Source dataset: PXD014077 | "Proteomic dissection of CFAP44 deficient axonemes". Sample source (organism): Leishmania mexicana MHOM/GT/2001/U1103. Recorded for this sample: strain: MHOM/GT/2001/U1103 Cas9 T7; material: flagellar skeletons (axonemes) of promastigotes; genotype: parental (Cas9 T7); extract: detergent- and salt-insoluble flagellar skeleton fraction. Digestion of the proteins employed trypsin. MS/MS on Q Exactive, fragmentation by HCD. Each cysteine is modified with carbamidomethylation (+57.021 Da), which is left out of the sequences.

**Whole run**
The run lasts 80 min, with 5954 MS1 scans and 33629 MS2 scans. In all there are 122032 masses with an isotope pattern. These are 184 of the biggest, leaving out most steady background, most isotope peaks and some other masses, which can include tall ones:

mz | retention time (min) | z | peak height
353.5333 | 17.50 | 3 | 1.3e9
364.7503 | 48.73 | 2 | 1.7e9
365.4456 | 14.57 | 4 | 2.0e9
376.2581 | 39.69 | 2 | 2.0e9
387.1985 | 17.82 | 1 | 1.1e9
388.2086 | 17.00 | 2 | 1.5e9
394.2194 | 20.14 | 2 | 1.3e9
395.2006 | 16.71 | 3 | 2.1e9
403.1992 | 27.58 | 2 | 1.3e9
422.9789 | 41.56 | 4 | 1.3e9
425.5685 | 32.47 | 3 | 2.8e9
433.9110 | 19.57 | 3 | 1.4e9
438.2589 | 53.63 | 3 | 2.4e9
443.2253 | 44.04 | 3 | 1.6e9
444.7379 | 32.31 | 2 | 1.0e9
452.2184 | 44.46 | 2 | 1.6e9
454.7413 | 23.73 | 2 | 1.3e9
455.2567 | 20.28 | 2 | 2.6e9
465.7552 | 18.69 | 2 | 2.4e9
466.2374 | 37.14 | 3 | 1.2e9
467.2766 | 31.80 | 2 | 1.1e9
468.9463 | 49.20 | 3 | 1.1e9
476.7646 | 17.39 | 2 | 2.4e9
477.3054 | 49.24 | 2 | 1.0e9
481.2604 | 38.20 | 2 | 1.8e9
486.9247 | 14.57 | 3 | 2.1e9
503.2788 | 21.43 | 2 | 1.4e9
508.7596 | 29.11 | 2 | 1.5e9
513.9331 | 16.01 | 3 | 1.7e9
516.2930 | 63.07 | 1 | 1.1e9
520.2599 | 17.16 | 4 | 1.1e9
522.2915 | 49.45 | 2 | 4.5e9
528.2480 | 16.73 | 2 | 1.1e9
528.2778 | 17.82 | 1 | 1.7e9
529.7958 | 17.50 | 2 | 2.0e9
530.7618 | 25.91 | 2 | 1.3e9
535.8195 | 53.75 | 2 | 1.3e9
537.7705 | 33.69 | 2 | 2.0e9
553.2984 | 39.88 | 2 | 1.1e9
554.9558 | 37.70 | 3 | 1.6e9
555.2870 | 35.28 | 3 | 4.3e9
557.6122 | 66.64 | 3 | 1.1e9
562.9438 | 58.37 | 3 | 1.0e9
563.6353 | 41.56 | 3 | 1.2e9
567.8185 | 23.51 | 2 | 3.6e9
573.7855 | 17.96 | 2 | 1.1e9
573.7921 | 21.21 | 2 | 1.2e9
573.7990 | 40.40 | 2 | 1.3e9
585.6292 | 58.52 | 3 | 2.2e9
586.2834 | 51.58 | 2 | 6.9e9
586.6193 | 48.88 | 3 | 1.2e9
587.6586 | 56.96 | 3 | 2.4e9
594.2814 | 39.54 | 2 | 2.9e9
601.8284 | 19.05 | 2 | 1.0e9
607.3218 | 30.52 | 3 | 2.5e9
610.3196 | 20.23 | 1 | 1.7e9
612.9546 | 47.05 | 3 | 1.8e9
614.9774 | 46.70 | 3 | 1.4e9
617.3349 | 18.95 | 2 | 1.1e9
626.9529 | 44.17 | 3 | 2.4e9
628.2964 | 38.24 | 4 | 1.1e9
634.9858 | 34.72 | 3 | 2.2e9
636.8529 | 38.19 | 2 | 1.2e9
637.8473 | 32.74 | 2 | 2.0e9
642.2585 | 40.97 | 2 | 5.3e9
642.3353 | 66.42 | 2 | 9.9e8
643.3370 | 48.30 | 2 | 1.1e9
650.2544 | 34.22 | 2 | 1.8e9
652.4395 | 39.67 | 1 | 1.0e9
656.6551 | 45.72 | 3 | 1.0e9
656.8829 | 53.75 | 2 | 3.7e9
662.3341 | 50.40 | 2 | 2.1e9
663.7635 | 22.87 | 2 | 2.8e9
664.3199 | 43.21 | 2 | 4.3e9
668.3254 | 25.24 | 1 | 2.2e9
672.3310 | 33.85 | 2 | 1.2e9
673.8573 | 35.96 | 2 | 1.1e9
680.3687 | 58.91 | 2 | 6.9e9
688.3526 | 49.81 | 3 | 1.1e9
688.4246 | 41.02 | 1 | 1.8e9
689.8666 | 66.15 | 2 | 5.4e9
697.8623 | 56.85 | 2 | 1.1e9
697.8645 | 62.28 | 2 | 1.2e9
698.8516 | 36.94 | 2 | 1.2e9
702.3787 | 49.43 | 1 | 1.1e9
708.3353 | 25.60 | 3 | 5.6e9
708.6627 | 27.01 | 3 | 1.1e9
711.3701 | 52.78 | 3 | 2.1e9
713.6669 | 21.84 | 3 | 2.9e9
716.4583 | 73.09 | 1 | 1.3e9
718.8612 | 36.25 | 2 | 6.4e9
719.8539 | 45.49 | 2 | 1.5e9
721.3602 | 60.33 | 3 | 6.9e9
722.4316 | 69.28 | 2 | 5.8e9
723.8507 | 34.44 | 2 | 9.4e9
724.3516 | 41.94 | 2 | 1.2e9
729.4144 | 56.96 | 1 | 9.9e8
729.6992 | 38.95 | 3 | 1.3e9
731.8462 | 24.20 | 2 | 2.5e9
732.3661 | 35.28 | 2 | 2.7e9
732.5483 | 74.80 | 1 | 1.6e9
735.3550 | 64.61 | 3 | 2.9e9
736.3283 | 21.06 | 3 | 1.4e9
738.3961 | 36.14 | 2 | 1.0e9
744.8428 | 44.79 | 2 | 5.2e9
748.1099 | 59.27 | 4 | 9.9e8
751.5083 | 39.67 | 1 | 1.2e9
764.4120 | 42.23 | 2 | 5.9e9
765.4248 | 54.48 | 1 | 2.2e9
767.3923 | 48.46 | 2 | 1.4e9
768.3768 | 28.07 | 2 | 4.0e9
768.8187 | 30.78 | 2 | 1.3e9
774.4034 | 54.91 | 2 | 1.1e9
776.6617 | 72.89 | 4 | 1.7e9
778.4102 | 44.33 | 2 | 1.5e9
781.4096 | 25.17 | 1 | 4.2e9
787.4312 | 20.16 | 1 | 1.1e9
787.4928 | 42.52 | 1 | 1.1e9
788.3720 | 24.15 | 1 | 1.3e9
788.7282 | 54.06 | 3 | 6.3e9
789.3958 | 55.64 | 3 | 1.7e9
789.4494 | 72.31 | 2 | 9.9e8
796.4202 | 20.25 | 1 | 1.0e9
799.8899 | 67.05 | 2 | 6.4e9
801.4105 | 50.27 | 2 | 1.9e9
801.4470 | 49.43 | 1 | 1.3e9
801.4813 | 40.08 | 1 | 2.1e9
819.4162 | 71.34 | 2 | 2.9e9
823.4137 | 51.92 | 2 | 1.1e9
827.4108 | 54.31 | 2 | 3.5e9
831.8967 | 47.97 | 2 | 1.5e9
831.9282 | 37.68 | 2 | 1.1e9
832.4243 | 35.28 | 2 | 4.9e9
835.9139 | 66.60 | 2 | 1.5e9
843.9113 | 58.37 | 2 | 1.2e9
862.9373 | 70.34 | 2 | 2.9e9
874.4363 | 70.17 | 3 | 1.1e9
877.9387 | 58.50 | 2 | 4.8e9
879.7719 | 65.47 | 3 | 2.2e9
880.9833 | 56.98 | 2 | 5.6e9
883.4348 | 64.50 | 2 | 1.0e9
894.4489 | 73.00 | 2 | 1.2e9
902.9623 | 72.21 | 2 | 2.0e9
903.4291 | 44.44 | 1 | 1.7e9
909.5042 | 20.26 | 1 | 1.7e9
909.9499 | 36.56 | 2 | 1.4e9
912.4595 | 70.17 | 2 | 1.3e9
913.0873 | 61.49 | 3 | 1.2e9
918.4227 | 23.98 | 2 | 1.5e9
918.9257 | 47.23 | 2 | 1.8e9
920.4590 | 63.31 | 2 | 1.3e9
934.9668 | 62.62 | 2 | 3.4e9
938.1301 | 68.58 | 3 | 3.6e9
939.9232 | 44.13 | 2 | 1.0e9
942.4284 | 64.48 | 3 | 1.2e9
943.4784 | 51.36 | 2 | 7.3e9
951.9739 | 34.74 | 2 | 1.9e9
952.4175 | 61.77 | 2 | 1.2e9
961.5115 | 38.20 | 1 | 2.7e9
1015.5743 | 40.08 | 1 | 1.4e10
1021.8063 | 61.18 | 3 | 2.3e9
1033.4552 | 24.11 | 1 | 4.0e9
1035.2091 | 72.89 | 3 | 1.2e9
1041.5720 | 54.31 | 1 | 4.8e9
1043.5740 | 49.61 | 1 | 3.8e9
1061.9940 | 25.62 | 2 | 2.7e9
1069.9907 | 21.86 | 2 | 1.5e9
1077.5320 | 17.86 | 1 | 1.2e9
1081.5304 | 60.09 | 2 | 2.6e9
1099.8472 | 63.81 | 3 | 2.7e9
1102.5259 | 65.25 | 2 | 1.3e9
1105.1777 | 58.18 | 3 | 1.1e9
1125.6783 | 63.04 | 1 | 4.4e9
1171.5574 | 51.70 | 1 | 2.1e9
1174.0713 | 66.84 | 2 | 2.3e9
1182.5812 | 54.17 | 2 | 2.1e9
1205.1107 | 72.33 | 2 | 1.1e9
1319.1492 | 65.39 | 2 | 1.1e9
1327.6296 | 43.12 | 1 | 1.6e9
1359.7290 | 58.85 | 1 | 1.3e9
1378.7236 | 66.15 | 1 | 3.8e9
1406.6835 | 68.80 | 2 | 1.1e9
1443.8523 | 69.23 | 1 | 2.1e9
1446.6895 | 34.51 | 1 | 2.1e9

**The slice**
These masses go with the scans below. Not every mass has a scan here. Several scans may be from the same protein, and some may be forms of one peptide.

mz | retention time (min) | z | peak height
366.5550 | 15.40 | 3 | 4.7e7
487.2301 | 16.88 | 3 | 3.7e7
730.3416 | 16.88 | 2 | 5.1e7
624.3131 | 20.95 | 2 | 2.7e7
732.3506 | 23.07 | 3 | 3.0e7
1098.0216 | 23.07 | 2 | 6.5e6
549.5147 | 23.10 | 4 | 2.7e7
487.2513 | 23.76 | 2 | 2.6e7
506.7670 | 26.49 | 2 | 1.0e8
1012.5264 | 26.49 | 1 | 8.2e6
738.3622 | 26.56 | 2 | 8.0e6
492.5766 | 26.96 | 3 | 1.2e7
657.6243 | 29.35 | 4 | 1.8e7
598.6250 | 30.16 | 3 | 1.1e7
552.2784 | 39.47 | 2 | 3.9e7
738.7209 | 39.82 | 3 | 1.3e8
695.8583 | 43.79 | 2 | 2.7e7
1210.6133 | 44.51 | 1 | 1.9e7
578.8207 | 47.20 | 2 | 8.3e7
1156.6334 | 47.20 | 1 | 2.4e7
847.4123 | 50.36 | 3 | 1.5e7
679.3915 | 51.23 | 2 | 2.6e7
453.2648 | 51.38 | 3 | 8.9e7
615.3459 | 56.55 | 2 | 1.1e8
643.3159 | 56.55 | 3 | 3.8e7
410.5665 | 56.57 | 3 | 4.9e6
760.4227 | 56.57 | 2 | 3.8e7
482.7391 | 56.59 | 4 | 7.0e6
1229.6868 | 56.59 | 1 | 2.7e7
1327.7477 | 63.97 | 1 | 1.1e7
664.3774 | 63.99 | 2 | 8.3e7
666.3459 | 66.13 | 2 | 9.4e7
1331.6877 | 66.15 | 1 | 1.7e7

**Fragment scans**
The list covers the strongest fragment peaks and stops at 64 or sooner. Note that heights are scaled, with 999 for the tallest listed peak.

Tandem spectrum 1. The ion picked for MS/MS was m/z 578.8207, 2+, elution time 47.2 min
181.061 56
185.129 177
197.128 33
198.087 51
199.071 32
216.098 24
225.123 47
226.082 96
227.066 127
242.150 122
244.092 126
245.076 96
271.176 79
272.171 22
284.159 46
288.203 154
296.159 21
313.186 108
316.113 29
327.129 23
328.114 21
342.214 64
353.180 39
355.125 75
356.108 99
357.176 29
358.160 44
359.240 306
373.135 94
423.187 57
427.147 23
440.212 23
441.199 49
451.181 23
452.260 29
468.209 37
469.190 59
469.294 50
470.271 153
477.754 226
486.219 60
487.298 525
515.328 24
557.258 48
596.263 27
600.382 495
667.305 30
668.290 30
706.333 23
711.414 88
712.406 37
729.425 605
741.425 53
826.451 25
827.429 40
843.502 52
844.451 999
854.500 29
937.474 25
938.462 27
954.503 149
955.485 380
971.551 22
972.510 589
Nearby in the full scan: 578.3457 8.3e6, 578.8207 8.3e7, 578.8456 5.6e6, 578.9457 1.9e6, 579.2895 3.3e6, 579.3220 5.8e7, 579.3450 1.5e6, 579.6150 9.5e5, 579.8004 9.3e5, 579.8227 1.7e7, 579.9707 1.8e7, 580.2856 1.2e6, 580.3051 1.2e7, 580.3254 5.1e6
ID: ALQDEIQALR, probability 99%
From: C2 domain-containing protein (LMXM_33_2540, E9B545)
Fragment annotation: 844.451 (y7), 729.425 (y6), 972.510 (y8), 487.298 (y4), 600.382 (y5), 955.485 (y8-NH3), 359.240 (y3), 477.754 (y8-H2O++), 185.129 (b2), 288.203 (y2), 470.271 (y4-NH3), 954.503 (y8-H2O), 227.066 (DE-H2O internal), 244.092 (QD internal), 242.150 (LQ internal), 313.186 (b3), 245.076 (DE internal), 373.135 (QDE internal), 711.414 (y6-H2O), 271.176 (y2-NH3), 355.125 (QDE-H2O internal), 342.214 (y3-NH3), 486.219 (LQDE internal), 557.258 (b5), 358.160 (DEI internal), 827.429 (y7-NH3), 357.176 (LQD internal), 216.098 (QD-CO internal), 296.159 (b3-NH3)

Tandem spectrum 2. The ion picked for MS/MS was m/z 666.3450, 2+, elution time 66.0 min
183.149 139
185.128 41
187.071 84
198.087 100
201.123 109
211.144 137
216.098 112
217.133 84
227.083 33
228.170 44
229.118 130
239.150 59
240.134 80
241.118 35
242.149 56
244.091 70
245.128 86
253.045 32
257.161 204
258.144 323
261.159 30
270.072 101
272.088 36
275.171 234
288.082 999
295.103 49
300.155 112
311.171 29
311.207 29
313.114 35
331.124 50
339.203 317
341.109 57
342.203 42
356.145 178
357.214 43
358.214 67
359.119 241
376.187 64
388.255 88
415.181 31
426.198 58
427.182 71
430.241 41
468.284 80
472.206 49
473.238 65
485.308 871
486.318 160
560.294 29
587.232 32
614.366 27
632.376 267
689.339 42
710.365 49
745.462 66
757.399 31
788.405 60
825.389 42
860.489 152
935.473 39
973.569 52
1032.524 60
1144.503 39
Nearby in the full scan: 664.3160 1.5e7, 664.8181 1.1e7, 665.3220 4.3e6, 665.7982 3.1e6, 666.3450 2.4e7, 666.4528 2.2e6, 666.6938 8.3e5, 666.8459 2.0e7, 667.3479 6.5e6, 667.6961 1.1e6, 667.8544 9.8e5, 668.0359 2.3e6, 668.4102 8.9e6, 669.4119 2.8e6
ID: DGDALDIFPLQK, probability 99%
From: C2 domain-containing protein (LMXM_33_2540, E9B545)
Fragment annotation: 288.082 (b3), 485.308 (y4), 258.144 (y2-NH3), 339.203 (PLQ internal), 632.376 (y5), 359.119 (b4), 275.171 (y2), 257.161 (y2-H2O), 860.489 (y7), 183.149 (PL-CO internal), 211.144 (PL internal), 229.118 (LD internal), 300.155 (DAL internal), 201.123 (LD-CO internal), 270.072 (b3-H2O), 388.255 (y3), 245.128 (FP internal), 217.133 (FP-CO internal), 187.071 (DA internal), 468.284 (y4-NH3), 244.091 (GDA internal), 358.214 (IFP internal), 745.462 (y6), 473.238 (DIFP internal), 376.187 (DIF internal), 341.109 (b4-H2O), 242.149 (LQ internal), 973.569 (y8), 331.124 (a4), 472.206 (b5), 342.203 (LDI internal), 185.128 (AL internal), 587.232 (b6), 415.181 (DALD internal), 261.159 (IF internal)

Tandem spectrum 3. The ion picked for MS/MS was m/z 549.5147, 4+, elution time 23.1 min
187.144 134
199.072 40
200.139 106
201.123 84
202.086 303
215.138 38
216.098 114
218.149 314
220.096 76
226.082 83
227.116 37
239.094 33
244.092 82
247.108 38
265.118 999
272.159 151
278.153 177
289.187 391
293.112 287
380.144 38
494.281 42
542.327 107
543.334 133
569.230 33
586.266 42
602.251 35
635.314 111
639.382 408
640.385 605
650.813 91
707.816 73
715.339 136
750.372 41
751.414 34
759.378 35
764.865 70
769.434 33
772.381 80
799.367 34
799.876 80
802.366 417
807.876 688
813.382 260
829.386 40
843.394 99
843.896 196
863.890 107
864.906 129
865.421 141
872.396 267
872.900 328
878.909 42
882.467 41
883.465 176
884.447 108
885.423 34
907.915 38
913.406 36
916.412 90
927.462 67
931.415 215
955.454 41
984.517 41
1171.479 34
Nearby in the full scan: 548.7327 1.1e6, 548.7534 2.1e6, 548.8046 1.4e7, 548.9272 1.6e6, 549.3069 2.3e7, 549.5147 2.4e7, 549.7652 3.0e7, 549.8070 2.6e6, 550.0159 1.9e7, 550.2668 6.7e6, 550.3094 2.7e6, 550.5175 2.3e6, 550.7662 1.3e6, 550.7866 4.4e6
ID: YESISRENDNLRDQADAAK, probability 90%
From: C2 domain-containing protein (LMXM_33_2540, E9B545)
Fragment annotation: 265.118 (a2), 289.187 (y3), 218.149 (y2), 293.112 (b2), 843.896 (y15-NH3++ iso1), 272.159 (y3-NH3), 200.139 (y2-H2O), 843.394 (y15-NH3++), 201.123 (y2-NH3), 799.876 (y14-NH3++), 380.144 (b3)

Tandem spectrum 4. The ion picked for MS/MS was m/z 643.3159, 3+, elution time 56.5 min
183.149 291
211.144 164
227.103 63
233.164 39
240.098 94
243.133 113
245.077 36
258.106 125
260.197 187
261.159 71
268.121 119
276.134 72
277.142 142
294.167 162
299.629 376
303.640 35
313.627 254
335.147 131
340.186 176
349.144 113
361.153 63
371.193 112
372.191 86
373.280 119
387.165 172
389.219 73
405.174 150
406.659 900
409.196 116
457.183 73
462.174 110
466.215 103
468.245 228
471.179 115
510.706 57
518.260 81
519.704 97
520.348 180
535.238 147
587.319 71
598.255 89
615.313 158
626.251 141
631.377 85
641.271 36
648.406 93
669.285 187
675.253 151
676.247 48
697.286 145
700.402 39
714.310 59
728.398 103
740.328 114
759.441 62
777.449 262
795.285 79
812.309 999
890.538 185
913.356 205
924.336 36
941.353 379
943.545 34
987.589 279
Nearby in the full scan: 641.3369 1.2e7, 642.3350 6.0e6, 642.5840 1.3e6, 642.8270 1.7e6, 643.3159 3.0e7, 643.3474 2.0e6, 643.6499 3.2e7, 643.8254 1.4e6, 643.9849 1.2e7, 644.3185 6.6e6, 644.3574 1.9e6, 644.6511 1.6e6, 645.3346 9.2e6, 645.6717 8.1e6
ID: HRDGCADEPLEQFLLK, probability 99%
From: C2 domain-containing protein (LMXM_33_2540, E9B545)
Fragment annotation: 812.309 (b7), 406.659 (b7++), 941.353 (b8), 183.149 (PL-CO internal), 987.589 (y8), 777.449 (y6), 313.627 (b5++), 468.245 (PLEQ internal), 913.356 (a8), 669.285 (a6), 260.197 (y2), 890.538 (y7), 520.348 (y4), 340.186 (EPL internal), 387.165 (EQF-H2O internal), 211.144 (PL internal), 294.167 (b2), 615.313 (PLEQF internal), 405.174 (EQF internal), 697.286 (b6), 277.142 (b2-NH3), 626.251 (b5), 258.106 (EQ internal), 373.280 (y3), 409.196 (b3), 471.179 (b8++), 243.133 (LE internal), 349.144 (b6++), 371.193 (LEQ internal), 462.174 (b8-H2O++), 466.215 (b4), 728.398 (PLEQFL internal), 519.704 (b9++), 240.098 (EQ-H2O internal), 648.406 (y5), 598.255 (a5), 631.377 (y5-NH3), 518.260 (LEQF internal), 795.285 (b7-NH3), 389.219 (QFL internal), 276.134 (QF internal), 261.159 (FL internal), 227.103 (EP internal), 759.441 (y6-H2O), 510.706 (b9-H2O++), 233.164 (FL-CO internal), 245.077 (DE internal)

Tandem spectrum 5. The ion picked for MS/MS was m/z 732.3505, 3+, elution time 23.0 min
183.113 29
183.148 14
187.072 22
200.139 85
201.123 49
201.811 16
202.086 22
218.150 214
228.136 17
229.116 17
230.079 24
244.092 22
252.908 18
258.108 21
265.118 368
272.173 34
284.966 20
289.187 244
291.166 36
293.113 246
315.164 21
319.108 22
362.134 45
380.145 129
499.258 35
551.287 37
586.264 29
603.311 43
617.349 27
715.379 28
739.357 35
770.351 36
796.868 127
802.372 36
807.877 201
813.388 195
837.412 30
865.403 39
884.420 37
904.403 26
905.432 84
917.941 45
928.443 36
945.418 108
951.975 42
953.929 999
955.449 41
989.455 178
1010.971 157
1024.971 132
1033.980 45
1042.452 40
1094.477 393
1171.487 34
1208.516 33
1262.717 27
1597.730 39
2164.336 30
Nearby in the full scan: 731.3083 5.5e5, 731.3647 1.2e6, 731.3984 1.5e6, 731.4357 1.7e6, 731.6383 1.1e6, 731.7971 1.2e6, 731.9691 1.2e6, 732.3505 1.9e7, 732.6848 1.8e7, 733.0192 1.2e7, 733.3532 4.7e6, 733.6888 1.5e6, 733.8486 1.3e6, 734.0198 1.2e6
Same neutral mass as scan 3, at another charge and at about the same time. Shared peaks include that scan's b2, b3, y2 and y3.
ID: YESISRENDNLRDQADAAK, probability 99%
From: C2 domain-containing protein (LMXM_33_2540, E9B545)
Fragment annotation: 953.929 (b16++), 1094.477 (b9), 265.118 (a2), 293.113 (b2), 289.187 (y3), 218.150 (y2), 989.455 (b17++), 1024.971 (b18++), 380.145 (b3), 796.868 (b13++), 945.418 (b16-NH3++), 200.139 (y2-H2O), 201.123 (y2-NH3), 362.134 (b3-H2O), 603.311 (y6), 951.975 (y17++), 865.403 (b7), 551.287 (y10++), 739.357 (b12++), 1208.516 (b10), 837.412 (a7), 230.079 (ND internal), 187.072 (AD internal), 244.092 (EN internal), 258.108 (ADA internal), 228.136 (NL internal)

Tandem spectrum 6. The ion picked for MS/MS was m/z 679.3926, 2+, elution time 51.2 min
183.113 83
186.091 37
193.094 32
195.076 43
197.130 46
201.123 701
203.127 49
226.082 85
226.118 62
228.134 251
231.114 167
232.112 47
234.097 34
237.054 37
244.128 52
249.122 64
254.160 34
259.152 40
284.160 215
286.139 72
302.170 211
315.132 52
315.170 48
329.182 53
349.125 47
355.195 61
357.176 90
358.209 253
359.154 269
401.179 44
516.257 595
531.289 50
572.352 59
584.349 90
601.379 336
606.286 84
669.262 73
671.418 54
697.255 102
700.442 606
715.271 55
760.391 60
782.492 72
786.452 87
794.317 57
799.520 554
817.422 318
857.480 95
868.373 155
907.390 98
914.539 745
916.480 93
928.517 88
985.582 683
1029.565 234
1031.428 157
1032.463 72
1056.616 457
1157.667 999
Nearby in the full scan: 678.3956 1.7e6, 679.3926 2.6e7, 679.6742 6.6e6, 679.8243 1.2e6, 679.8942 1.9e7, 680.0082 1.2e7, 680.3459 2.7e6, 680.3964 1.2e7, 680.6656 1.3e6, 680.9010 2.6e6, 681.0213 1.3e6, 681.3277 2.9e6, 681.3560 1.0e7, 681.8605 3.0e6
ID: TVTAADVVNALRK, probability 99%
From: Histone H4 (LMXM_06_0010, E9AKM9)
Fragment annotation: 1157.667 (y11), 914.539 (y8), 201.123 (b2), 985.582 (y9), 700.442 (y6), 799.520 (y7), 1056.616 (y10), 601.379 (y5), 359.154 (TAAD internal), 284.160 (b3-H2O), 302.170 (b3), 357.176 (AADV internal), 584.349 (y5-NH3), 183.113 (b2-H2O), 782.492 (y7-NH3), 286.139 (ADV internal), 226.118 (TAA-H2O internal), 355.195 (b4-H2O), 244.128 (TAA internal)

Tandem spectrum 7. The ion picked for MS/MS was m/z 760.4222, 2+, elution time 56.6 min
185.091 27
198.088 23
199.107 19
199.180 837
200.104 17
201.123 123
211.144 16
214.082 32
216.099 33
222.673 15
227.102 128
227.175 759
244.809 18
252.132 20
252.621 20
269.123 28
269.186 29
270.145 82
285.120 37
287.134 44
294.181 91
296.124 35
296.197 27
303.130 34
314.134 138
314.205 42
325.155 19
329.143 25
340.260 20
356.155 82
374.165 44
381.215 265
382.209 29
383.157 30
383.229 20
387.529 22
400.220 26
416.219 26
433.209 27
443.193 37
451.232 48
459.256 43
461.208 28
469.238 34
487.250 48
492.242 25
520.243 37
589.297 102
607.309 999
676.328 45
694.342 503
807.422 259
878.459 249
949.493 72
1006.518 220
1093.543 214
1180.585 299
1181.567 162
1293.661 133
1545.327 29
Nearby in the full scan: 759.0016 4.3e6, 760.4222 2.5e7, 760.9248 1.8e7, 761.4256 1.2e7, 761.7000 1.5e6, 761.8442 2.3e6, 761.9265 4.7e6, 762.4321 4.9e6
ID: ILLSSGAALSPESFK, probability 99%
From: ER membrane protein complex subunit 3 (LMXM_36_0360, E9ASF3)
Fragment annotation: 607.309 (y5), 199.180 (a2), 227.175 (b2), 694.342 (y6), 1180.585 (y12), 381.215 (y3), 807.422 (y7), 878.459 (y8), 1006.518 (y10), 1093.543 (y11), 314.134 (SPE internal), 1293.661 (y13), 227.102 (PE internal), 201.123 (LS internal), 589.297 (y5-H2O), 294.181 (y2), 949.493 (y9), 676.328 (y6-H2O), 287.134 (SGAA internal), 314.205 (LLS internal), 296.124 (SPE-H2O internal), 303.130 (SSGA internal), 216.099 (SGA internal), 296.197 (LLS-H2O internal), 185.091 (SP internal), 492.242 (y4-H2O), 198.088 (SGA-H2O internal), 340.260 (b3), 199.107 (PE-CO internal), 200.104 (GAA internal)

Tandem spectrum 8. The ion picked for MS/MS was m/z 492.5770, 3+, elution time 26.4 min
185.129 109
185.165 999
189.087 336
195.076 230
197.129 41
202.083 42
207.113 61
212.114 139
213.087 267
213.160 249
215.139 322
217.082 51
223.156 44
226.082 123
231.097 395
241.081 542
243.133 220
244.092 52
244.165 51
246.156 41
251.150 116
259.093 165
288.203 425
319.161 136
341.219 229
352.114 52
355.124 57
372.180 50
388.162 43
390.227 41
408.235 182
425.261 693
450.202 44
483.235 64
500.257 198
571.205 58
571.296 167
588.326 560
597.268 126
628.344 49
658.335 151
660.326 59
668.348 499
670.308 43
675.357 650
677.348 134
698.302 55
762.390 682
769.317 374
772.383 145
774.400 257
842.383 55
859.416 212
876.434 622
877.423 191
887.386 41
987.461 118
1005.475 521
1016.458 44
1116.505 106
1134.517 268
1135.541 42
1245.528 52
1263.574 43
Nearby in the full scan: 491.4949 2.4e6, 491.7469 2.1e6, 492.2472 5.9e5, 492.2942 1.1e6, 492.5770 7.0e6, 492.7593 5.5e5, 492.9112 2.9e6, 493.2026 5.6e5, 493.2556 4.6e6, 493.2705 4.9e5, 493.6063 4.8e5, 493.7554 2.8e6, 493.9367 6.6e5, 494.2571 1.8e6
ID: VLEEENSSYHIR, probability 99%
From: C2 domain-containing protein (LMXM_33_2540, E9B545)
Fragment annotation: 185.165 (a2), 425.261 (y3), 762.390 (y6), 675.357 (y5), 876.434 (y7), 588.326 (y4), 241.081 (EE-H2O internal), 1005.475 (y8), 288.203 (y2), 231.097 (EE-CO internal), 215.139 (LE-CO internal), 1134.517 (y9), 213.160 (b2), 243.133 (LE internal), 408.235 (y3-NH3), 571.296 (y4-NH3), 259.093 (EE internal), 658.335 (y5-NH3), 226.082 (EN-H2O internal), 987.461 (y8-H2O), 251.150 (HI internal), 1116.505 (y9-H2O), 244.092 (EN internal), 223.156 (HI-CO internal), 388.162 (SYH internal), 202.083 (NS internal)

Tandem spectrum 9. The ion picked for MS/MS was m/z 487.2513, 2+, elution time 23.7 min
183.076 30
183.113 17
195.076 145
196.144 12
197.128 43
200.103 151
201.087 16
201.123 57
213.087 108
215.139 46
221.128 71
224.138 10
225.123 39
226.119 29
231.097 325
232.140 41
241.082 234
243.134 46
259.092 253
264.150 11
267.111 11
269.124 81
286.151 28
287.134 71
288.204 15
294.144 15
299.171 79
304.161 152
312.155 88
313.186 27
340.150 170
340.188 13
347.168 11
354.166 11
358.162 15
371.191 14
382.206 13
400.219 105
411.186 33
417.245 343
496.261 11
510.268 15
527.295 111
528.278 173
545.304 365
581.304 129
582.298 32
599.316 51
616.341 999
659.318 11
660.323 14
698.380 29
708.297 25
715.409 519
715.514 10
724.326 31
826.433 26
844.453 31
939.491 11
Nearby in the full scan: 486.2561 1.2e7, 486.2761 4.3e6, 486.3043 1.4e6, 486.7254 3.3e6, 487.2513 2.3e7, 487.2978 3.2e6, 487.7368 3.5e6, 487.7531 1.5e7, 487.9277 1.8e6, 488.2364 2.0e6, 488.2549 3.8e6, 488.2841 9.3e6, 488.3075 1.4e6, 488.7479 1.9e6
ID: EEVAQLER, probability 99%
From: C2 domain-containing protein (LMXM_33_2540, E9B545)
Fragment annotation: 616.341 (y5), 715.409 (y6), 545.304 (y4), 417.245 (y3), 231.097 (a2), 259.092 (b2), 241.082 (b2-H2O), 528.278 (y4-NH3), 340.150 (b3-H2O), 304.161 (y2), 200.103 (AQ internal), 527.295 (y4-H2O), 400.219 (y3-NH3), 299.171 (VAQ internal), 287.134 (y2-NH3), 599.316 (y5-NH3), 243.134 (LE internal), 215.139 (LE-CO internal), 225.123 (LE-H2O internal), 411.186 (b4-H2O), 844.453 (y7), 698.380 (y6-NH3), 286.151 (y2-H2O), 313.186 (AQL internal), 358.162 (b3), 371.191 (QLE internal), 264.150 (y4-H2O++)

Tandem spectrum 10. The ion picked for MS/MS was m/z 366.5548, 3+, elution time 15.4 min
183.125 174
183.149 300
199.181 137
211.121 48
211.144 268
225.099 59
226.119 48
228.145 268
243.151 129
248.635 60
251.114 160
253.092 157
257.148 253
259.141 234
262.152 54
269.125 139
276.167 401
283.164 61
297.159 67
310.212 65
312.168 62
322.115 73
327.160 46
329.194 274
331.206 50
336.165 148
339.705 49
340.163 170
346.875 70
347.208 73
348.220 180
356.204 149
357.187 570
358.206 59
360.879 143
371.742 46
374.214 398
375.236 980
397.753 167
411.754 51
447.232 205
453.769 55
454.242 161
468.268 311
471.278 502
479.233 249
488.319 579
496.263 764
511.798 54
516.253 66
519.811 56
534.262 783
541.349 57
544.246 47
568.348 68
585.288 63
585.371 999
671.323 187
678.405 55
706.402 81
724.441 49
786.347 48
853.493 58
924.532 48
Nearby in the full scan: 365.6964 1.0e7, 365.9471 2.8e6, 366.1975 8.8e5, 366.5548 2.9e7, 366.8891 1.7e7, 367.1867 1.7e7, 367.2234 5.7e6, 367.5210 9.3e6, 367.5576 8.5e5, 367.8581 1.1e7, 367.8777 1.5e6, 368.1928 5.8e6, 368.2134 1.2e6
ID: RAERPLVTR, probability 99%
From: C2 domain-containing protein (LMXM_33_2540, E9B545)
Fragment annotation: 585.371 (y5), 375.236 (y3), 496.263 (b4-NH3), 488.319 (y4), 357.187 (b3), 471.278 (y8++), 276.167 (y2), 183.149 (PL-CO internal), 329.194 (a3), 211.144 (PL internal), 228.145 (b2), 257.148 (b4++), 259.141 (y2-NH3), 340.163 (b3-NH3), 454.242 (AERP internal), 360.879 (p-NH3+++), 706.402 (b6-NH3), 568.348 (y5-NH3), 297.159 (b5-NH3++), 310.212 (PLV internal), 248.635 (b4-NH3++), 358.206 (y3-NH3), 853.493 (y7-NH3), 411.754 (b7++), 724.441 (y6-NH3), 924.532 (y8-NH3), 211.121 (b2-NH3)
Likely co-fragmented peptide: LLSDHSANSR [z=3] - 262.152 (y2), 447.232 (y4), 534.262 (y5), 671.323 (y6), 786.347 (y7)

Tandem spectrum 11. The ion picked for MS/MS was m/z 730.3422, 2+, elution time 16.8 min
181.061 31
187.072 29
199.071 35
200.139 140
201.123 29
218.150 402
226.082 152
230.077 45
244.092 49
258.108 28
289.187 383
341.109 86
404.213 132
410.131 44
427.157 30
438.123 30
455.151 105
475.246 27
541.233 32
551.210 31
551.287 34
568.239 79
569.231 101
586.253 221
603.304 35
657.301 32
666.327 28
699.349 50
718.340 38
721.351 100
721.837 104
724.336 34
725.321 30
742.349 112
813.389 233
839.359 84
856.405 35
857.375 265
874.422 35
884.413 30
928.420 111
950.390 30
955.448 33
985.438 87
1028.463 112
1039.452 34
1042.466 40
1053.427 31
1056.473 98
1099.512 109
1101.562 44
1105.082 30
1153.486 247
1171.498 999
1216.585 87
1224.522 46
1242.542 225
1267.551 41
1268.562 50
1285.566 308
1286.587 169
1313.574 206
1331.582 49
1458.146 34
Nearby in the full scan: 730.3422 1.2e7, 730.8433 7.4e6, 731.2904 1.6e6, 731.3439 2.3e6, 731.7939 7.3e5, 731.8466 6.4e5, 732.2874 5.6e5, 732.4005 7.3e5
Against scan 5, the neutral mass is about 735.36 Da lighter. Shared peaks include that scan's y2, y3, y6 and y10++. Shifted by that mass, divided by the ion's charge: that scan's b18++ to 657.301 (b12++ here).
ID: ENDNLRDQADAAK, probability 99%
From: C2 domain-containing protein (LMXM_33_2540, E9B545)
Fragment annotation: 1171.498 (b10), 218.150 (y2), 289.187 (y3), 857.375 (b7), 1153.486 (b10-H2O), 1242.542 (b11), 586.253 (b5), 1313.574 (b12), 226.082 (b2-H2O), 200.139 (y2-H2O), 404.213 (y4), 742.349 (b6), 455.151 (b4-H2O), 721.837 (p-NH3++), 569.231 (b5-NH3), 721.351 (p-H2O++), 1056.473 (b9), 1216.585 (y11), 985.438 (b8), 341.109 (b3-H2O), 839.359 (b7-H2O), 568.239 (b5-H2O), 244.092 (b2), 1224.522 (b11-H2O), 230.077 (ND internal), 1101.562 (y10), 718.340 (y7), 874.422 (y8), 603.304 (y6), 724.336 (b6-H2O), 1039.452 (b9-NH3), 551.287 (y10++), 657.301 (b12++), 725.321 (b6-NH3), 201.123 (y2-NH3), 187.072 (AD internal), 258.108 (ADA internal), 475.246 (y5)

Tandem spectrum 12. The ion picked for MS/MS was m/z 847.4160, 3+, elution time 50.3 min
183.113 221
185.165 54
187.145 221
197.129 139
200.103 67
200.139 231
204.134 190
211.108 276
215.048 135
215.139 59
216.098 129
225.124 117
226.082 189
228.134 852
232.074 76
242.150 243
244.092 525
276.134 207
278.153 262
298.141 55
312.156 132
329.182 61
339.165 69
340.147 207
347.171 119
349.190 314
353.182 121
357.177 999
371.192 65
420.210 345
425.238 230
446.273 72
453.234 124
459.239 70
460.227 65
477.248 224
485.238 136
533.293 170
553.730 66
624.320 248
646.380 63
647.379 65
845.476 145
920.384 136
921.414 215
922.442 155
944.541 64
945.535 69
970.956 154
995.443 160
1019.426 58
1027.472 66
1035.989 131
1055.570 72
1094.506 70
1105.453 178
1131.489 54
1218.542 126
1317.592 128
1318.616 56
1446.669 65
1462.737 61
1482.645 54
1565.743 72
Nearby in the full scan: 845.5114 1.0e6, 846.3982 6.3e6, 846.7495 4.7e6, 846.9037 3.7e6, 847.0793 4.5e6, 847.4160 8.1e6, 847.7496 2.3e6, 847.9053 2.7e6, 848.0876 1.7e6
ID: INELQVSGSSESRNDNALFQAMK selected as M+2, probability 90%
From: C2 domain-containing protein (LMXM_33_2540, E9B545)
Fragment annotation: 357.177 (b3), 228.134 (b2), 244.092 (NE internal), 349.190 (y3), 211.108 (b2-NH3), 278.153 (y2), 624.320 (y5), 242.150 (LQ internal), 200.139 (a2), 477.248 (y4), 340.147 (b3-NH3), 276.134 (FQ internal), 226.082 (NE-H2O internal), 970.956 (y18++), 485.238 (NELQ internal), 216.098 (NE-CO internal), 453.234 (b4-NH3), 353.182 (ELQ-H2O internal), 347.171 (FQA internal), 459.239 (y4-H2O), 339.165 (b3-H2O), 200.103 (QA internal), 371.192 (ELQ internal), 329.182 (a3)

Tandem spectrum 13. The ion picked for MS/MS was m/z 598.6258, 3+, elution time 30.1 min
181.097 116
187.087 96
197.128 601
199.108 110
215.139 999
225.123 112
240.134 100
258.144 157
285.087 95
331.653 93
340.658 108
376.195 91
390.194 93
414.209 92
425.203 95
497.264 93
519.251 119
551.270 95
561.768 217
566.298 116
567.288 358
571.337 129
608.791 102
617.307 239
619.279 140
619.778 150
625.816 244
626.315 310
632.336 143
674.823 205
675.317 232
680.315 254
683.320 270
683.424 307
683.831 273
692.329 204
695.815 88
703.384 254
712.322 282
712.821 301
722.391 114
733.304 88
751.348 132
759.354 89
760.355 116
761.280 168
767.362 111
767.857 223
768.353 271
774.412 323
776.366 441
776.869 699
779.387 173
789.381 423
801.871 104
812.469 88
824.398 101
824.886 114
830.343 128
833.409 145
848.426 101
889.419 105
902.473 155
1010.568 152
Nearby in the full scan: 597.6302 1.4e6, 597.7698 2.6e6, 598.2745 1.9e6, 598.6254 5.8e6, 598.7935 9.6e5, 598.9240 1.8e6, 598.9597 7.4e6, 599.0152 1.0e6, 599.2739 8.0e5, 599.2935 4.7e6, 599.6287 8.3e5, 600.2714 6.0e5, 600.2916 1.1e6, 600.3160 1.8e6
ID: ELWDQERDRYQQK, probability 95%
From: C2 domain-containing protein (LMXM_33_2540, E9B545)
Fragment annotation: 215.139 (a2), 776.869 (y11++ iso1), 776.366 (y11++), 626.315 (y9++ iso1), 768.353 (y11-NH3++ iso1), 683.320 (y10++), 625.816 (y9++), 617.307 (y9-NH3++), 767.857 (y11-NH3++), 674.823 (y10-NH3++), 258.144 (y2-NH3), 751.348 (b11-H2O++), 760.355 (b11++), 566.298 (y4), 722.391 (y5), 225.123 (b2-H2O), 767.362 (y11-H2O++), 824.398 (y12-NH3++), 497.264 (y7++), 414.209 (QER internal)

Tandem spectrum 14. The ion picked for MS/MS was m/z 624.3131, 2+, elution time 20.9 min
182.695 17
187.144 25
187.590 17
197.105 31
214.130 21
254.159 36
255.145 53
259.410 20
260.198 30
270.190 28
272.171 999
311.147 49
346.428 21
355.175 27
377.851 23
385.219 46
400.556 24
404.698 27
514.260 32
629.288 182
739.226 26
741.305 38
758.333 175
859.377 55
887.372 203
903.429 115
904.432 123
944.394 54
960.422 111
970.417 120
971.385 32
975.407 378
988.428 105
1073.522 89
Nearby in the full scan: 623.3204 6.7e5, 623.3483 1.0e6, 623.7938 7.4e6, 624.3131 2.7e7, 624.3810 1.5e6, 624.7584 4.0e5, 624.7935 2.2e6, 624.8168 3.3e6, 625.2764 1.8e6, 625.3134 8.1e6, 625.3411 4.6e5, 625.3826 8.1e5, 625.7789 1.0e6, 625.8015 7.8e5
ID: RLDEDEETLK, probability 99%
From: C2 domain-containing protein (LMXM_33_2540, E9B545)
Fragment annotation: 887.372 (b7), 629.288 (b5), 758.333 (b6), 970.417 (b8-H2O), 960.422 (y8-H2O), 988.428 (b8), 859.377 (a7), 385.219 (b3), 741.305 (b6-NH3), 971.385 (b8-NH3), 514.260 (b4), 260.198 (y2), 270.190 (b2)

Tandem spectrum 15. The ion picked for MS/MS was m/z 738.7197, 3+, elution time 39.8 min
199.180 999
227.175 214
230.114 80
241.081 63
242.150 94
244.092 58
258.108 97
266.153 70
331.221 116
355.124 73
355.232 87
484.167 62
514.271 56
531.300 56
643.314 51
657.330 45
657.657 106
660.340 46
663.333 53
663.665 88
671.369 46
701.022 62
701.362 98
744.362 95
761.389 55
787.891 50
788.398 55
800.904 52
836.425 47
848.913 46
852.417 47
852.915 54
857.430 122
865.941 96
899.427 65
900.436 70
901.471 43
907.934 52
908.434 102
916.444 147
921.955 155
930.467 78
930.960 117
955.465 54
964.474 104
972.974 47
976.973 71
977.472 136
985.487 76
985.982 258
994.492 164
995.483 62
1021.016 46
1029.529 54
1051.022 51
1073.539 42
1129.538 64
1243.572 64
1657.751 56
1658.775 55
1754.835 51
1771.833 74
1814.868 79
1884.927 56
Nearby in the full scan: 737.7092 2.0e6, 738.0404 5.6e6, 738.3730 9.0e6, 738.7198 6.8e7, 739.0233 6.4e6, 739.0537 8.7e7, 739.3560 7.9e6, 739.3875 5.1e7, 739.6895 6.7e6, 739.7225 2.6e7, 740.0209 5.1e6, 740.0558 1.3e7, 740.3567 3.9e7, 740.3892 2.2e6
ID: LIQENEELRQSLTEAERR, probability 90%
From: C2 domain-containing protein (LMXM_33_2540, E9B545)
Fragment annotation: 199.180 (a2), 985.982 (y16-NH3++), 227.175 (b2), 994.492 (y16++), 921.955 (y15-NH3++), 857.430 (y14-NH3++), 331.221 (y2), 701.362 (y17+++ iso1), 258.108 (QE internal), 865.941 (y14++), 744.362 (y6-NH3), 242.150 (IQ internal), 663.665 (y16+++ iso1), 355.232 (b3), 230.114 (QE-CO internal), 930.467 (y15++), 985.487 (y16-H2O++), 266.153 (y4++), 701.022 (y17+++), 244.092 (EN internal), 531.300 (y4), 514.271 (y4-NH3), 761.389 (y6), 663.333 (y16+++), 1051.022 (y17++), 643.314 (y5-NH3), 671.369 (y11-NH3++), 660.340 (y5)

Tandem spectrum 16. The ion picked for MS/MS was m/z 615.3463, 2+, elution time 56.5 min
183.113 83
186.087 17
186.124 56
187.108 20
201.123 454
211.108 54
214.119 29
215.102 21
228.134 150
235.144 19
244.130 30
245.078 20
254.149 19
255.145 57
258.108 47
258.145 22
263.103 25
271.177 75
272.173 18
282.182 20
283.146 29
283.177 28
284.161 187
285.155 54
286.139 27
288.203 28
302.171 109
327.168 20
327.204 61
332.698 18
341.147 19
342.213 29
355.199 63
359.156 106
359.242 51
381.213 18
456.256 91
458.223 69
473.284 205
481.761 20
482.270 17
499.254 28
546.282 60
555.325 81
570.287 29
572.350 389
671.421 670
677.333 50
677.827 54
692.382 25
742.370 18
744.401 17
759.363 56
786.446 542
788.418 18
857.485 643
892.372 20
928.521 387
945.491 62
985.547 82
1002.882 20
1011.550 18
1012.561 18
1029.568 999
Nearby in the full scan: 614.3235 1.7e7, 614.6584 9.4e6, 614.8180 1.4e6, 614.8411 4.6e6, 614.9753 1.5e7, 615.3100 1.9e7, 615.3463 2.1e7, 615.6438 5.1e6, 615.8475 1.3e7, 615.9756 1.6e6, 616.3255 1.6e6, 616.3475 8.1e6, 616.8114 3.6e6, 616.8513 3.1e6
Against scan 6, this peptide measures about 128.09 Da lighter. Shared peaks include that scan's b2 and b3. Shifted by that mass: that scan's y5 to 473.284 (y4 here), y6 to 572.350 (y5 here), y7 to 671.421 (y6 here), y8 to 786.446 (y7 here), y9 to 857.485 (y8 here).
ID: TVTAADVVNALR, probability 99%
From: Histone H4 (LMXM_06_0010, E9AKM9)
Fragment annotation: 1029.568 (y10), 671.421 (y6), 857.485 (y8), 786.446 (y7), 201.123 (b2), 572.350 (y5), 928.521 (y9), 473.284 (y4), 284.161 (b3-H2O), 302.171 (b3), 359.156 (TAAD internal), 456.256 (y4-NH3), 183.113 (b2-H2O), 555.325 (y5-NH3), 271.177 (y2-NH3), 355.199 (b4-H2O), 186.124 (VN-CO internal), 285.155 (VNA internal), 359.242 (y3), 258.108 (AAD internal), 244.130 (TAA internal), 214.119 (VN internal), 342.213 (y3-NH3), 288.203 (y2), 286.139 (ADV internal), 215.102 (DV internal), 187.108 (DV-CO internal), 1012.561 (y10-H2O iso1), 1011.550 (y10-H2O), 186.087 (NA internal)

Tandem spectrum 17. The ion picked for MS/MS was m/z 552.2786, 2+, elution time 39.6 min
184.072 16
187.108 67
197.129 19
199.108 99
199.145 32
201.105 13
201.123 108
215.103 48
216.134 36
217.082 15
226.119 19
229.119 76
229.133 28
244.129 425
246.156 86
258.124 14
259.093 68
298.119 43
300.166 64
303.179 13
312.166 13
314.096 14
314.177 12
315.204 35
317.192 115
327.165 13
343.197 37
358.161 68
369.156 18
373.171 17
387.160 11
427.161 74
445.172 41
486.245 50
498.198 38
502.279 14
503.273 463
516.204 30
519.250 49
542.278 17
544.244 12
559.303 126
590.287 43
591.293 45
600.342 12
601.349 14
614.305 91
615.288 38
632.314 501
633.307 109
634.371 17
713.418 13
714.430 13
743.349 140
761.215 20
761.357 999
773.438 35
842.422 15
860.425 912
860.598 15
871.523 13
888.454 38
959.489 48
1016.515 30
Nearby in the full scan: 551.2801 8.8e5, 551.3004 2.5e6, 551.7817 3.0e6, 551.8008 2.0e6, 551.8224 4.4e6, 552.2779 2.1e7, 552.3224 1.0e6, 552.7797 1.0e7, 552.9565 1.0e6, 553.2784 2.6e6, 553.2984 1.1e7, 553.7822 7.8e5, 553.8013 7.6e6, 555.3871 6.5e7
ID: SGVVEEWAAR, probability 99%
From: C2 domain-containing protein (LMXM_33_2540, E9B545)
Fragment annotation: 761.357 (y6), 860.425 (y7), 632.314 (y5), 503.273 (y4), 244.129 (b3), 743.349 (y6-H2O), 317.192 (y3), 201.123 (VE-CO internal), 614.305 (y5-H2O), 246.156 (y2), 229.119 (VE internal), 427.161 (EEW-H2O internal), 259.093 (EE internal), 358.161 (VEE internal), 300.166 (y3-NH3), 486.245 (y4-NH3), 959.489 (y8), 445.172 (EEW internal), 615.288 (y5-NH3), 343.197 (b4), 216.134 (a3), 315.204 (a4), 199.145 (VV internal), 1016.515 (y9), 229.133 (y2-NH3), 226.119 (b3-H2O), 842.422 (y7-H2O), 258.124 (WA internal)

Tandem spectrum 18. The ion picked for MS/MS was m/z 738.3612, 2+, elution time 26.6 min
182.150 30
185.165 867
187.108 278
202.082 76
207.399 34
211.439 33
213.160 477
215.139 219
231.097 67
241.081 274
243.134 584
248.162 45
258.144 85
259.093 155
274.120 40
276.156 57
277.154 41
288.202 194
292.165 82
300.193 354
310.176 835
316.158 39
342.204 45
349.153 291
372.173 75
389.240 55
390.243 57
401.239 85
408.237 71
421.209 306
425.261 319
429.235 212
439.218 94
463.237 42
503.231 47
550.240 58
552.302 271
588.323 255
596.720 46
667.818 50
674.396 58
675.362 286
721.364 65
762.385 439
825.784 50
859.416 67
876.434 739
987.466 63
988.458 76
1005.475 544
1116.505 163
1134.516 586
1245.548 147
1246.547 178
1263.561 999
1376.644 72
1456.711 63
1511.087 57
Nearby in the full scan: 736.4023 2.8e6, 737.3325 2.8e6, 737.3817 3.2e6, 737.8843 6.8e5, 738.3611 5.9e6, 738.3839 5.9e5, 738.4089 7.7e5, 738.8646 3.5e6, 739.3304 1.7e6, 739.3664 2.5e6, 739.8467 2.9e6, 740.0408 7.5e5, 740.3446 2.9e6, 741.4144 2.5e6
Same neutral mass as scan 8, in a different charge state and at about the same time. The peaks in common include scan 8's y2, y3, y4, y5, y6, y7, y8 and y9.
ID: VLEEENSSYHIR, probability 99%
From: C2 domain-containing protein (LMXM_33_2540, E9B545)
Fragment annotation: 1263.561 (y10), 185.165 (a2), 876.434 (y7), 1134.516 (y9), 243.134 (LE internal), 1005.475 (y8), 213.160 (b2), 762.385 (y6), 425.261 (y3), 675.362 (y5), 241.081 (EE-H2O internal), 588.323 (y4), 215.139 (LE-CO internal), 288.202 (y2), 1246.547 (y10-NH3), 1116.505 (y9-H2O), 259.093 (EE internal), 1245.548 (y10-H2O), 988.458 (y8-NH3), 202.082 (NS internal), 1376.644 (y11), 408.237 (y3-NH3), 231.097 (EE-CO internal), 859.416 (y7-NH3), 987.466 (y8-H2O), 342.204 (b3)

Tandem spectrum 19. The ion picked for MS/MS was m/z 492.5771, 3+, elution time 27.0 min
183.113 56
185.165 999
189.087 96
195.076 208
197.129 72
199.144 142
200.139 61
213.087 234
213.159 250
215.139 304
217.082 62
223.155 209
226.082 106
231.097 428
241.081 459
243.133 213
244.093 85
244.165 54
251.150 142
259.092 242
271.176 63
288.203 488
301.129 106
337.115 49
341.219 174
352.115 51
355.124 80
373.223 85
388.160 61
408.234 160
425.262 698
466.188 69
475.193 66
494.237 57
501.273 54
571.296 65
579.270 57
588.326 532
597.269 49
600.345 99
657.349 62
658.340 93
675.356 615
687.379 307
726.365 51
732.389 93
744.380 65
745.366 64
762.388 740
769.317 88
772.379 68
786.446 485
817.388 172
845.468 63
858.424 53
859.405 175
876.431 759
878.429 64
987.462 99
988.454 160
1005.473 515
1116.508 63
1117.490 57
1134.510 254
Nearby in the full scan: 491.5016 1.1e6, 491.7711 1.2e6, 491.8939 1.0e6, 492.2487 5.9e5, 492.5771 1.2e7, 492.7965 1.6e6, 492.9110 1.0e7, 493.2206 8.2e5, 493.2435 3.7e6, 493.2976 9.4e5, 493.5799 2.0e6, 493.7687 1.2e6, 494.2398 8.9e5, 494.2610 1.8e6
The same precursor as scan 8. Shared peaks include scan 8's y2, y3, y4, y5, y6, y7, y8 and y9.
ID: VLEEENSSYHIR, probability 99%
From: C2 domain-containing protein (LMXM_33_2540, E9B545)
Fragment annotation: 185.165 (a2), 876.431 (y7), 762.388 (y6), 425.262 (y3), 675.356 (y5), 588.326 (y4), 1005.473 (y8), 288.203 (y2), 241.081 (EE-H2O internal), 231.097 (EE-CO internal), 215.139 (LE-CO internal), 1134.510 (y9), 213.159 (b2), 259.092 (EE internal), 243.133 (LE internal), 223.155 (HI-CO internal), 859.405 (y7-NH3), 988.454 (y8-NH3), 408.234 (y3-NH3), 251.150 (HI internal), 301.129 (YH internal), 226.082 (EN-H2O internal), 987.462 (y8-H2O), 244.093 (EN internal), 475.193 (SSYH internal), 744.380 (y6-H2O), 571.296 (y4-NH3), 745.366 (y6-NH3), 271.176 (y2-NH3), 1116.508 (y9-H2O), 657.349 (y5-H2O), 388.160 (SYH internal), 494.237 (y8-H2O++), 1117.490 (y9-NH3), 858.424 (y7-H2O)

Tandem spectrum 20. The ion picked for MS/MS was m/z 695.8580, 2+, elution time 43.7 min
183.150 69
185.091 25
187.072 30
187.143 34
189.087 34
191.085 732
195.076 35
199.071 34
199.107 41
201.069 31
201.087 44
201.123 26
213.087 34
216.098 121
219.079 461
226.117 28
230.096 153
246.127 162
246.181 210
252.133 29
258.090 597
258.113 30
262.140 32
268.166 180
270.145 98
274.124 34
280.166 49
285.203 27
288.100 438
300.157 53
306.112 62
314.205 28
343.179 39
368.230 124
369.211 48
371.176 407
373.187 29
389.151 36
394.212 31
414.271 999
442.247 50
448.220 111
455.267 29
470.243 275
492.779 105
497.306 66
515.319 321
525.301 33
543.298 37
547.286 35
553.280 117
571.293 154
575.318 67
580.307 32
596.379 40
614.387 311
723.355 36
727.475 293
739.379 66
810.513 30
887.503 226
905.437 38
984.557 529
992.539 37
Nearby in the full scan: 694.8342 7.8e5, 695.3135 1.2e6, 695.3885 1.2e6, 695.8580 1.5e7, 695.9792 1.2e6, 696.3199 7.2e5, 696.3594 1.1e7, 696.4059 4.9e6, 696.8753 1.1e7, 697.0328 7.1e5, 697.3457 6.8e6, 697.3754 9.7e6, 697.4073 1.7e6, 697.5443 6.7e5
ID: SMSTPCIVTPAVK, probability 99%
From: C2 domain-containing protein (LMXM_33_2540, E9B545)
Fragment annotation: 414.271 (y4), 191.085 (a2), 258.090 (PC internal), 984.557 (y9), 219.079 (b2), 288.100 (b3-H2O), 371.176 (PCI internal), 515.319 (y5), 614.387 (y6), 727.475 (y7), 470.243 (PCIV internal), 887.503 (y8), 246.181 (y2), 268.166 (PAV internal), 246.127 (CI-CO internal), 571.293 (PCIVT internal), 230.096 (PC-CO internal), 492.779 (y9++), 270.145 (TPA internal), 497.306 (y5-H2O), 306.112 (b3), 369.211 (VTPA internal), 199.107 (TP internal), 596.379 (y6-H2O), 389.151 (b4-H2O), 189.087 (ST internal), 274.124 (CI internal), 201.069 (b2-H2O), 252.133 (TPA-H2O internal), 314.205 (IVT internal), 201.123 (VT internal)

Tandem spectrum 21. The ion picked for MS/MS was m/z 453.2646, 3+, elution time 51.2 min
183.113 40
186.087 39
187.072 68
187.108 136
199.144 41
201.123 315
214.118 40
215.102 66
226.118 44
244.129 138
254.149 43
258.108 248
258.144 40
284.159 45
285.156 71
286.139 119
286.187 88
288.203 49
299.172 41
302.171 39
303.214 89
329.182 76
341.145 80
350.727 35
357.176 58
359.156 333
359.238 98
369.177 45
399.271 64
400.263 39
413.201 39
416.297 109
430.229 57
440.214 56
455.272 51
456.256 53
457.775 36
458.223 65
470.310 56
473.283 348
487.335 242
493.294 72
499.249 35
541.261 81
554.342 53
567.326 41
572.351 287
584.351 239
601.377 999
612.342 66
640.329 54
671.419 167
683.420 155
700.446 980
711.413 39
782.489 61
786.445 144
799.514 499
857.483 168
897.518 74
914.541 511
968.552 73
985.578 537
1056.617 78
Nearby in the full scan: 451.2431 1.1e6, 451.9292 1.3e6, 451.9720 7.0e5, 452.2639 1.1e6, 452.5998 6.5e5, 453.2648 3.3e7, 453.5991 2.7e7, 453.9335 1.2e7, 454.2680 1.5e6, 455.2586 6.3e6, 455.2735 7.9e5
Same neutral mass as scan 6, in a different charge state and at about the same time. The peaks in common include that scan's b2, b3, y5, y6, y7, y8, y9 and y10.
ID: TVTAADVVNALRK, probability 99%
From: Histone H4 (LMXM_06_0010, E9AKM9)
Fragment annotation: 601.377 (y5), 700.446 (y6), 985.578 (y9), 914.541 (y8), 799.514 (y7), 359.156 (TAAD internal), 201.123 (b2), 258.108 (AAD internal), 487.335 (y4), 584.351 (y5-NH3), 683.420 (y6-NH3), 244.129 (TAA internal), 187.108 (DV-CO internal), 286.139 (ADV internal), 416.297 (y3), 303.214 (y2), 286.187 (y2-NH3), 541.261 (b6-H2O), 1056.617 (y10), 897.518 (y8-NH3), 968.552 (y9-NH3), 493.294 (y9++), 285.156 (VNA internal), 187.072 (AD internal), 215.102 (DV internal), 399.271 (y3-NH3), 782.489 (y7-NH3), 357.176 (AADV internal), 470.310 (y4-NH3), 640.329 (b7-H2O), 455.272 (NALR internal), 284.159 (b3-H2O), 226.118 (TAA-H2O internal), 299.172 (NAL internal), 199.144 (VV internal), 183.113 (b2-H2O), 214.118 (VN internal), 186.087 (NA internal), 302.171 (b3), 400.263 (y7++), 457.775 (y8++), 350.727 (y6++)

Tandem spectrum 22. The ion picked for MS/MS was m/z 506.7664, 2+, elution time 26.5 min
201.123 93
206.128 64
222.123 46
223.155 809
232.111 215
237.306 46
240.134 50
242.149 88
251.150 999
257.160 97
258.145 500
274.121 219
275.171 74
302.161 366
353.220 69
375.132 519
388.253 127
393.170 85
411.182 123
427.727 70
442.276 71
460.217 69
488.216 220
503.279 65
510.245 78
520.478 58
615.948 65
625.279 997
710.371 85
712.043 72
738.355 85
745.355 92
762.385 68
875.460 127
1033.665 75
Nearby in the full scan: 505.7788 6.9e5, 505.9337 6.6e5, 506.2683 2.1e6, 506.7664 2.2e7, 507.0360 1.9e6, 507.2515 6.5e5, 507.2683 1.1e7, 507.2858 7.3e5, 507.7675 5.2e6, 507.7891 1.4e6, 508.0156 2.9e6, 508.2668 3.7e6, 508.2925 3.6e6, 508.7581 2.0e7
ID: HLCVDLQK, probability 99%
From: C2 domain-containing protein (LMXM_33_2540, E9B545)
Fragment annotation: 251.150 (b2), 625.279 (b5), 223.155 (a2), 375.132 (CVD internal), 258.145 (y2-NH3), 488.216 (LCVD internal), 274.121 (LC internal), 875.460 (y7), 388.253 (y3), 411.182 (b3), 257.160 (y2-H2O), 745.355 (y6-NH3), 242.149 (LQ internal), 738.355 (b6), 393.170 (b3-H2O), 510.245 (b4), 275.171 (y2), 762.385 (y6), 503.279 (y4)

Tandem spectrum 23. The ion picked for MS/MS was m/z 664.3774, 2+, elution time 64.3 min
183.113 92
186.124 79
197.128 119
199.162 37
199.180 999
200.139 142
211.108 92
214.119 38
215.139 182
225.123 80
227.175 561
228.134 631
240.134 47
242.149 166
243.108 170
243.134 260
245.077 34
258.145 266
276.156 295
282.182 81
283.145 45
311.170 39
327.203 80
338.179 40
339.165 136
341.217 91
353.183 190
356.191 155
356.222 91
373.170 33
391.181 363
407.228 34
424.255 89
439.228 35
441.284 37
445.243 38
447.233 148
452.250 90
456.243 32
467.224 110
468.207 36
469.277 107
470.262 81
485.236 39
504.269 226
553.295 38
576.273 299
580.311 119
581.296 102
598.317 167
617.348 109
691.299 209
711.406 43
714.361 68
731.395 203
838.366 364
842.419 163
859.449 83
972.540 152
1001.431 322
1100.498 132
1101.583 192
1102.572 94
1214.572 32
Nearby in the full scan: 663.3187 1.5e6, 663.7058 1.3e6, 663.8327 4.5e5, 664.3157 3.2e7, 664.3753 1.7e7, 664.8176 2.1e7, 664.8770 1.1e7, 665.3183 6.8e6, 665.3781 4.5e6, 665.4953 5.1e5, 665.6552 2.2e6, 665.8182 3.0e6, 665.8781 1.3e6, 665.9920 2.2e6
ID: ILELQNLIDEK, probability 99%
From: C2 domain-containing protein (LMXM_33_2540, E9B545)
Fragment annotation: 199.180 (a2), 227.175 (b2), 391.181 (y3), 276.156 (y2), 258.145 (y2-H2O), 504.269 (y4), 731.395 (y6), 1101.583 (y9), 842.419 (y7-NH3), 356.191 (LQN internal), 972.540 (y8), 617.348 (y5), 469.277 (LQNL internal), 341.217 (NLI internal), 356.222 (b3), 859.449 (y7), 714.361 (y6-NH3), 711.406 (b6), 485.236 (ELQN internal), 373.170 (y3-H2O), 456.243 (NLID internal)
Likely co-fragmented peptide: INVYFDESAGGR [z=2] - 228.134 (b2), 327.203 (b3), 447.233 (y5), 576.273 (y6), 691.299 (y7), 838.366 (y8), 1001.431 (y9), 1100.498 (y10)

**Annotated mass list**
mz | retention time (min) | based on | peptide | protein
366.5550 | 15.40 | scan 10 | RAERPLVTR | C2 domain-containing protein (E9B545)
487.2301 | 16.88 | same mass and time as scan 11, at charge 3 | ENDNLRDQADAAK | C2 domain-containing protein (E9B545)
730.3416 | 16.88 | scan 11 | ENDNLRDQADAAK | C2 domain-containing protein (E9B545)
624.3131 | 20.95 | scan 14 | RLDEDEETLK | C2 domain-containing protein (E9B545)
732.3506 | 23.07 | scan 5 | YESISRENDNLRDQADAAK | C2 domain-containing protein (E9B545)
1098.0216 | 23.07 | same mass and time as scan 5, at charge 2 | YESISRENDNLRDQADAAK | C2 domain-containing protein (E9B545)
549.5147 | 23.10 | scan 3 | YESISRENDNLRDQADAAK | C2 domain-containing protein (E9B545)
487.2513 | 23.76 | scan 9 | EEVAQLER | C2 domain-containing protein (E9B545)
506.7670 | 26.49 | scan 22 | HLCVDLQK | C2 domain-containing protein (E9B545)
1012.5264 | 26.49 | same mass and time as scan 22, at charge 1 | HLCVDLQK | C2 domain-containing protein (E9B545)
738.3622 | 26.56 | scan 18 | VLEEENSSYHIR | C2 domain-containing protein (E9B545)
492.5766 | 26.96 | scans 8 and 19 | VLEEENSSYHIR | C2 domain-containing protein (E9B545)
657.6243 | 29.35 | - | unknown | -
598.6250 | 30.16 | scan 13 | ELWDQERDRYQQK | C2 domain-containing protein (E9B545)
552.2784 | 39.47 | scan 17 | SGVVEEWAAR | C2 domain-containing protein (E9B545)
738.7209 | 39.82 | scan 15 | LIQENEELRQSLTEAERR | C2 domain-containing protein (E9B545)
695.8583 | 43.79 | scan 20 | SMSTPCIVTPAVK | C2 domain-containing protein (E9B545)
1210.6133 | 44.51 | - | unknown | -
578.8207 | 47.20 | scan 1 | ALQDEIQALR | C2 domain-containing protein (E9B545)
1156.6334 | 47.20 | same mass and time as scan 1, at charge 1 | ALQDEIQALR | C2 domain-containing protein (E9B545)
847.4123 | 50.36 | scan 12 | INELQVSGSSESRNDNALFQAMK selected as M+2 | C2 domain-containing protein (E9B545)
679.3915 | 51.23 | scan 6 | TVTAADVVNALRK | Histone H4 (E9AKM9)
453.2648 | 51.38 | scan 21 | TVTAADVVNALRK | Histone H4 (E9AKM9)
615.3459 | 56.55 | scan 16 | TVTAADVVNALR | Histone H4 (E9AKM9)
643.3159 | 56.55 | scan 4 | HRDGCADEPLEQFLLK | C2 domain-containing protein (E9B545)
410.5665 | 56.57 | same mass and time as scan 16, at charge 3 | TVTAADVVNALR | Histone H4 (E9AKM9)
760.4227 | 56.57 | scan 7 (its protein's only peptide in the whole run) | ILLSSGAALSPESFK | ER membrane protein complex subunit 3 (E9ASF3) (rests on one peptide)
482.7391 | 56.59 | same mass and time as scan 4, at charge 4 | HRDGCADEPLEQFLLK | C2 domain-containing protein (E9B545)
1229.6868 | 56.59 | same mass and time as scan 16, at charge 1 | TVTAADVVNALR | Histone H4 (E9AKM9)
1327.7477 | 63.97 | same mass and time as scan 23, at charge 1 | ILELQNLIDEK | C2 domain-containing protein (E9B545)
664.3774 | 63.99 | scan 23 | ILELQNLIDEK | C2 domain-containing protein (E9B545)
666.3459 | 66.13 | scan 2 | DGDALDIFPLQK | C2 domain-containing protein (E9B545)
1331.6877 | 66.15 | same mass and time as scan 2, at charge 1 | DGDALDIFPLQK | C2 domain-containing protein (E9B545)

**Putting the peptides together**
- Scans 1, 2, 3, 4, 5, 8, 9, 10, 11, 12, 13, 14, 15, 17, 18, 19, 20, 22 and 23: 16 peptides of C2 domain-containing protein (LMXM_33_2540, E9B545). These scans cover residues 54-65, 72-83, 88-105, 150-167, 171-183, 193-201, 205-228, 255-277, 282-291, 307-348 and 351-361 of its 869 residues.
- Scans 6, 16 and 21: 2 peptides of Histone H4 (LMXM_06_0010, E9AKM9). These scans cover residues 79-91 of its 100 residues.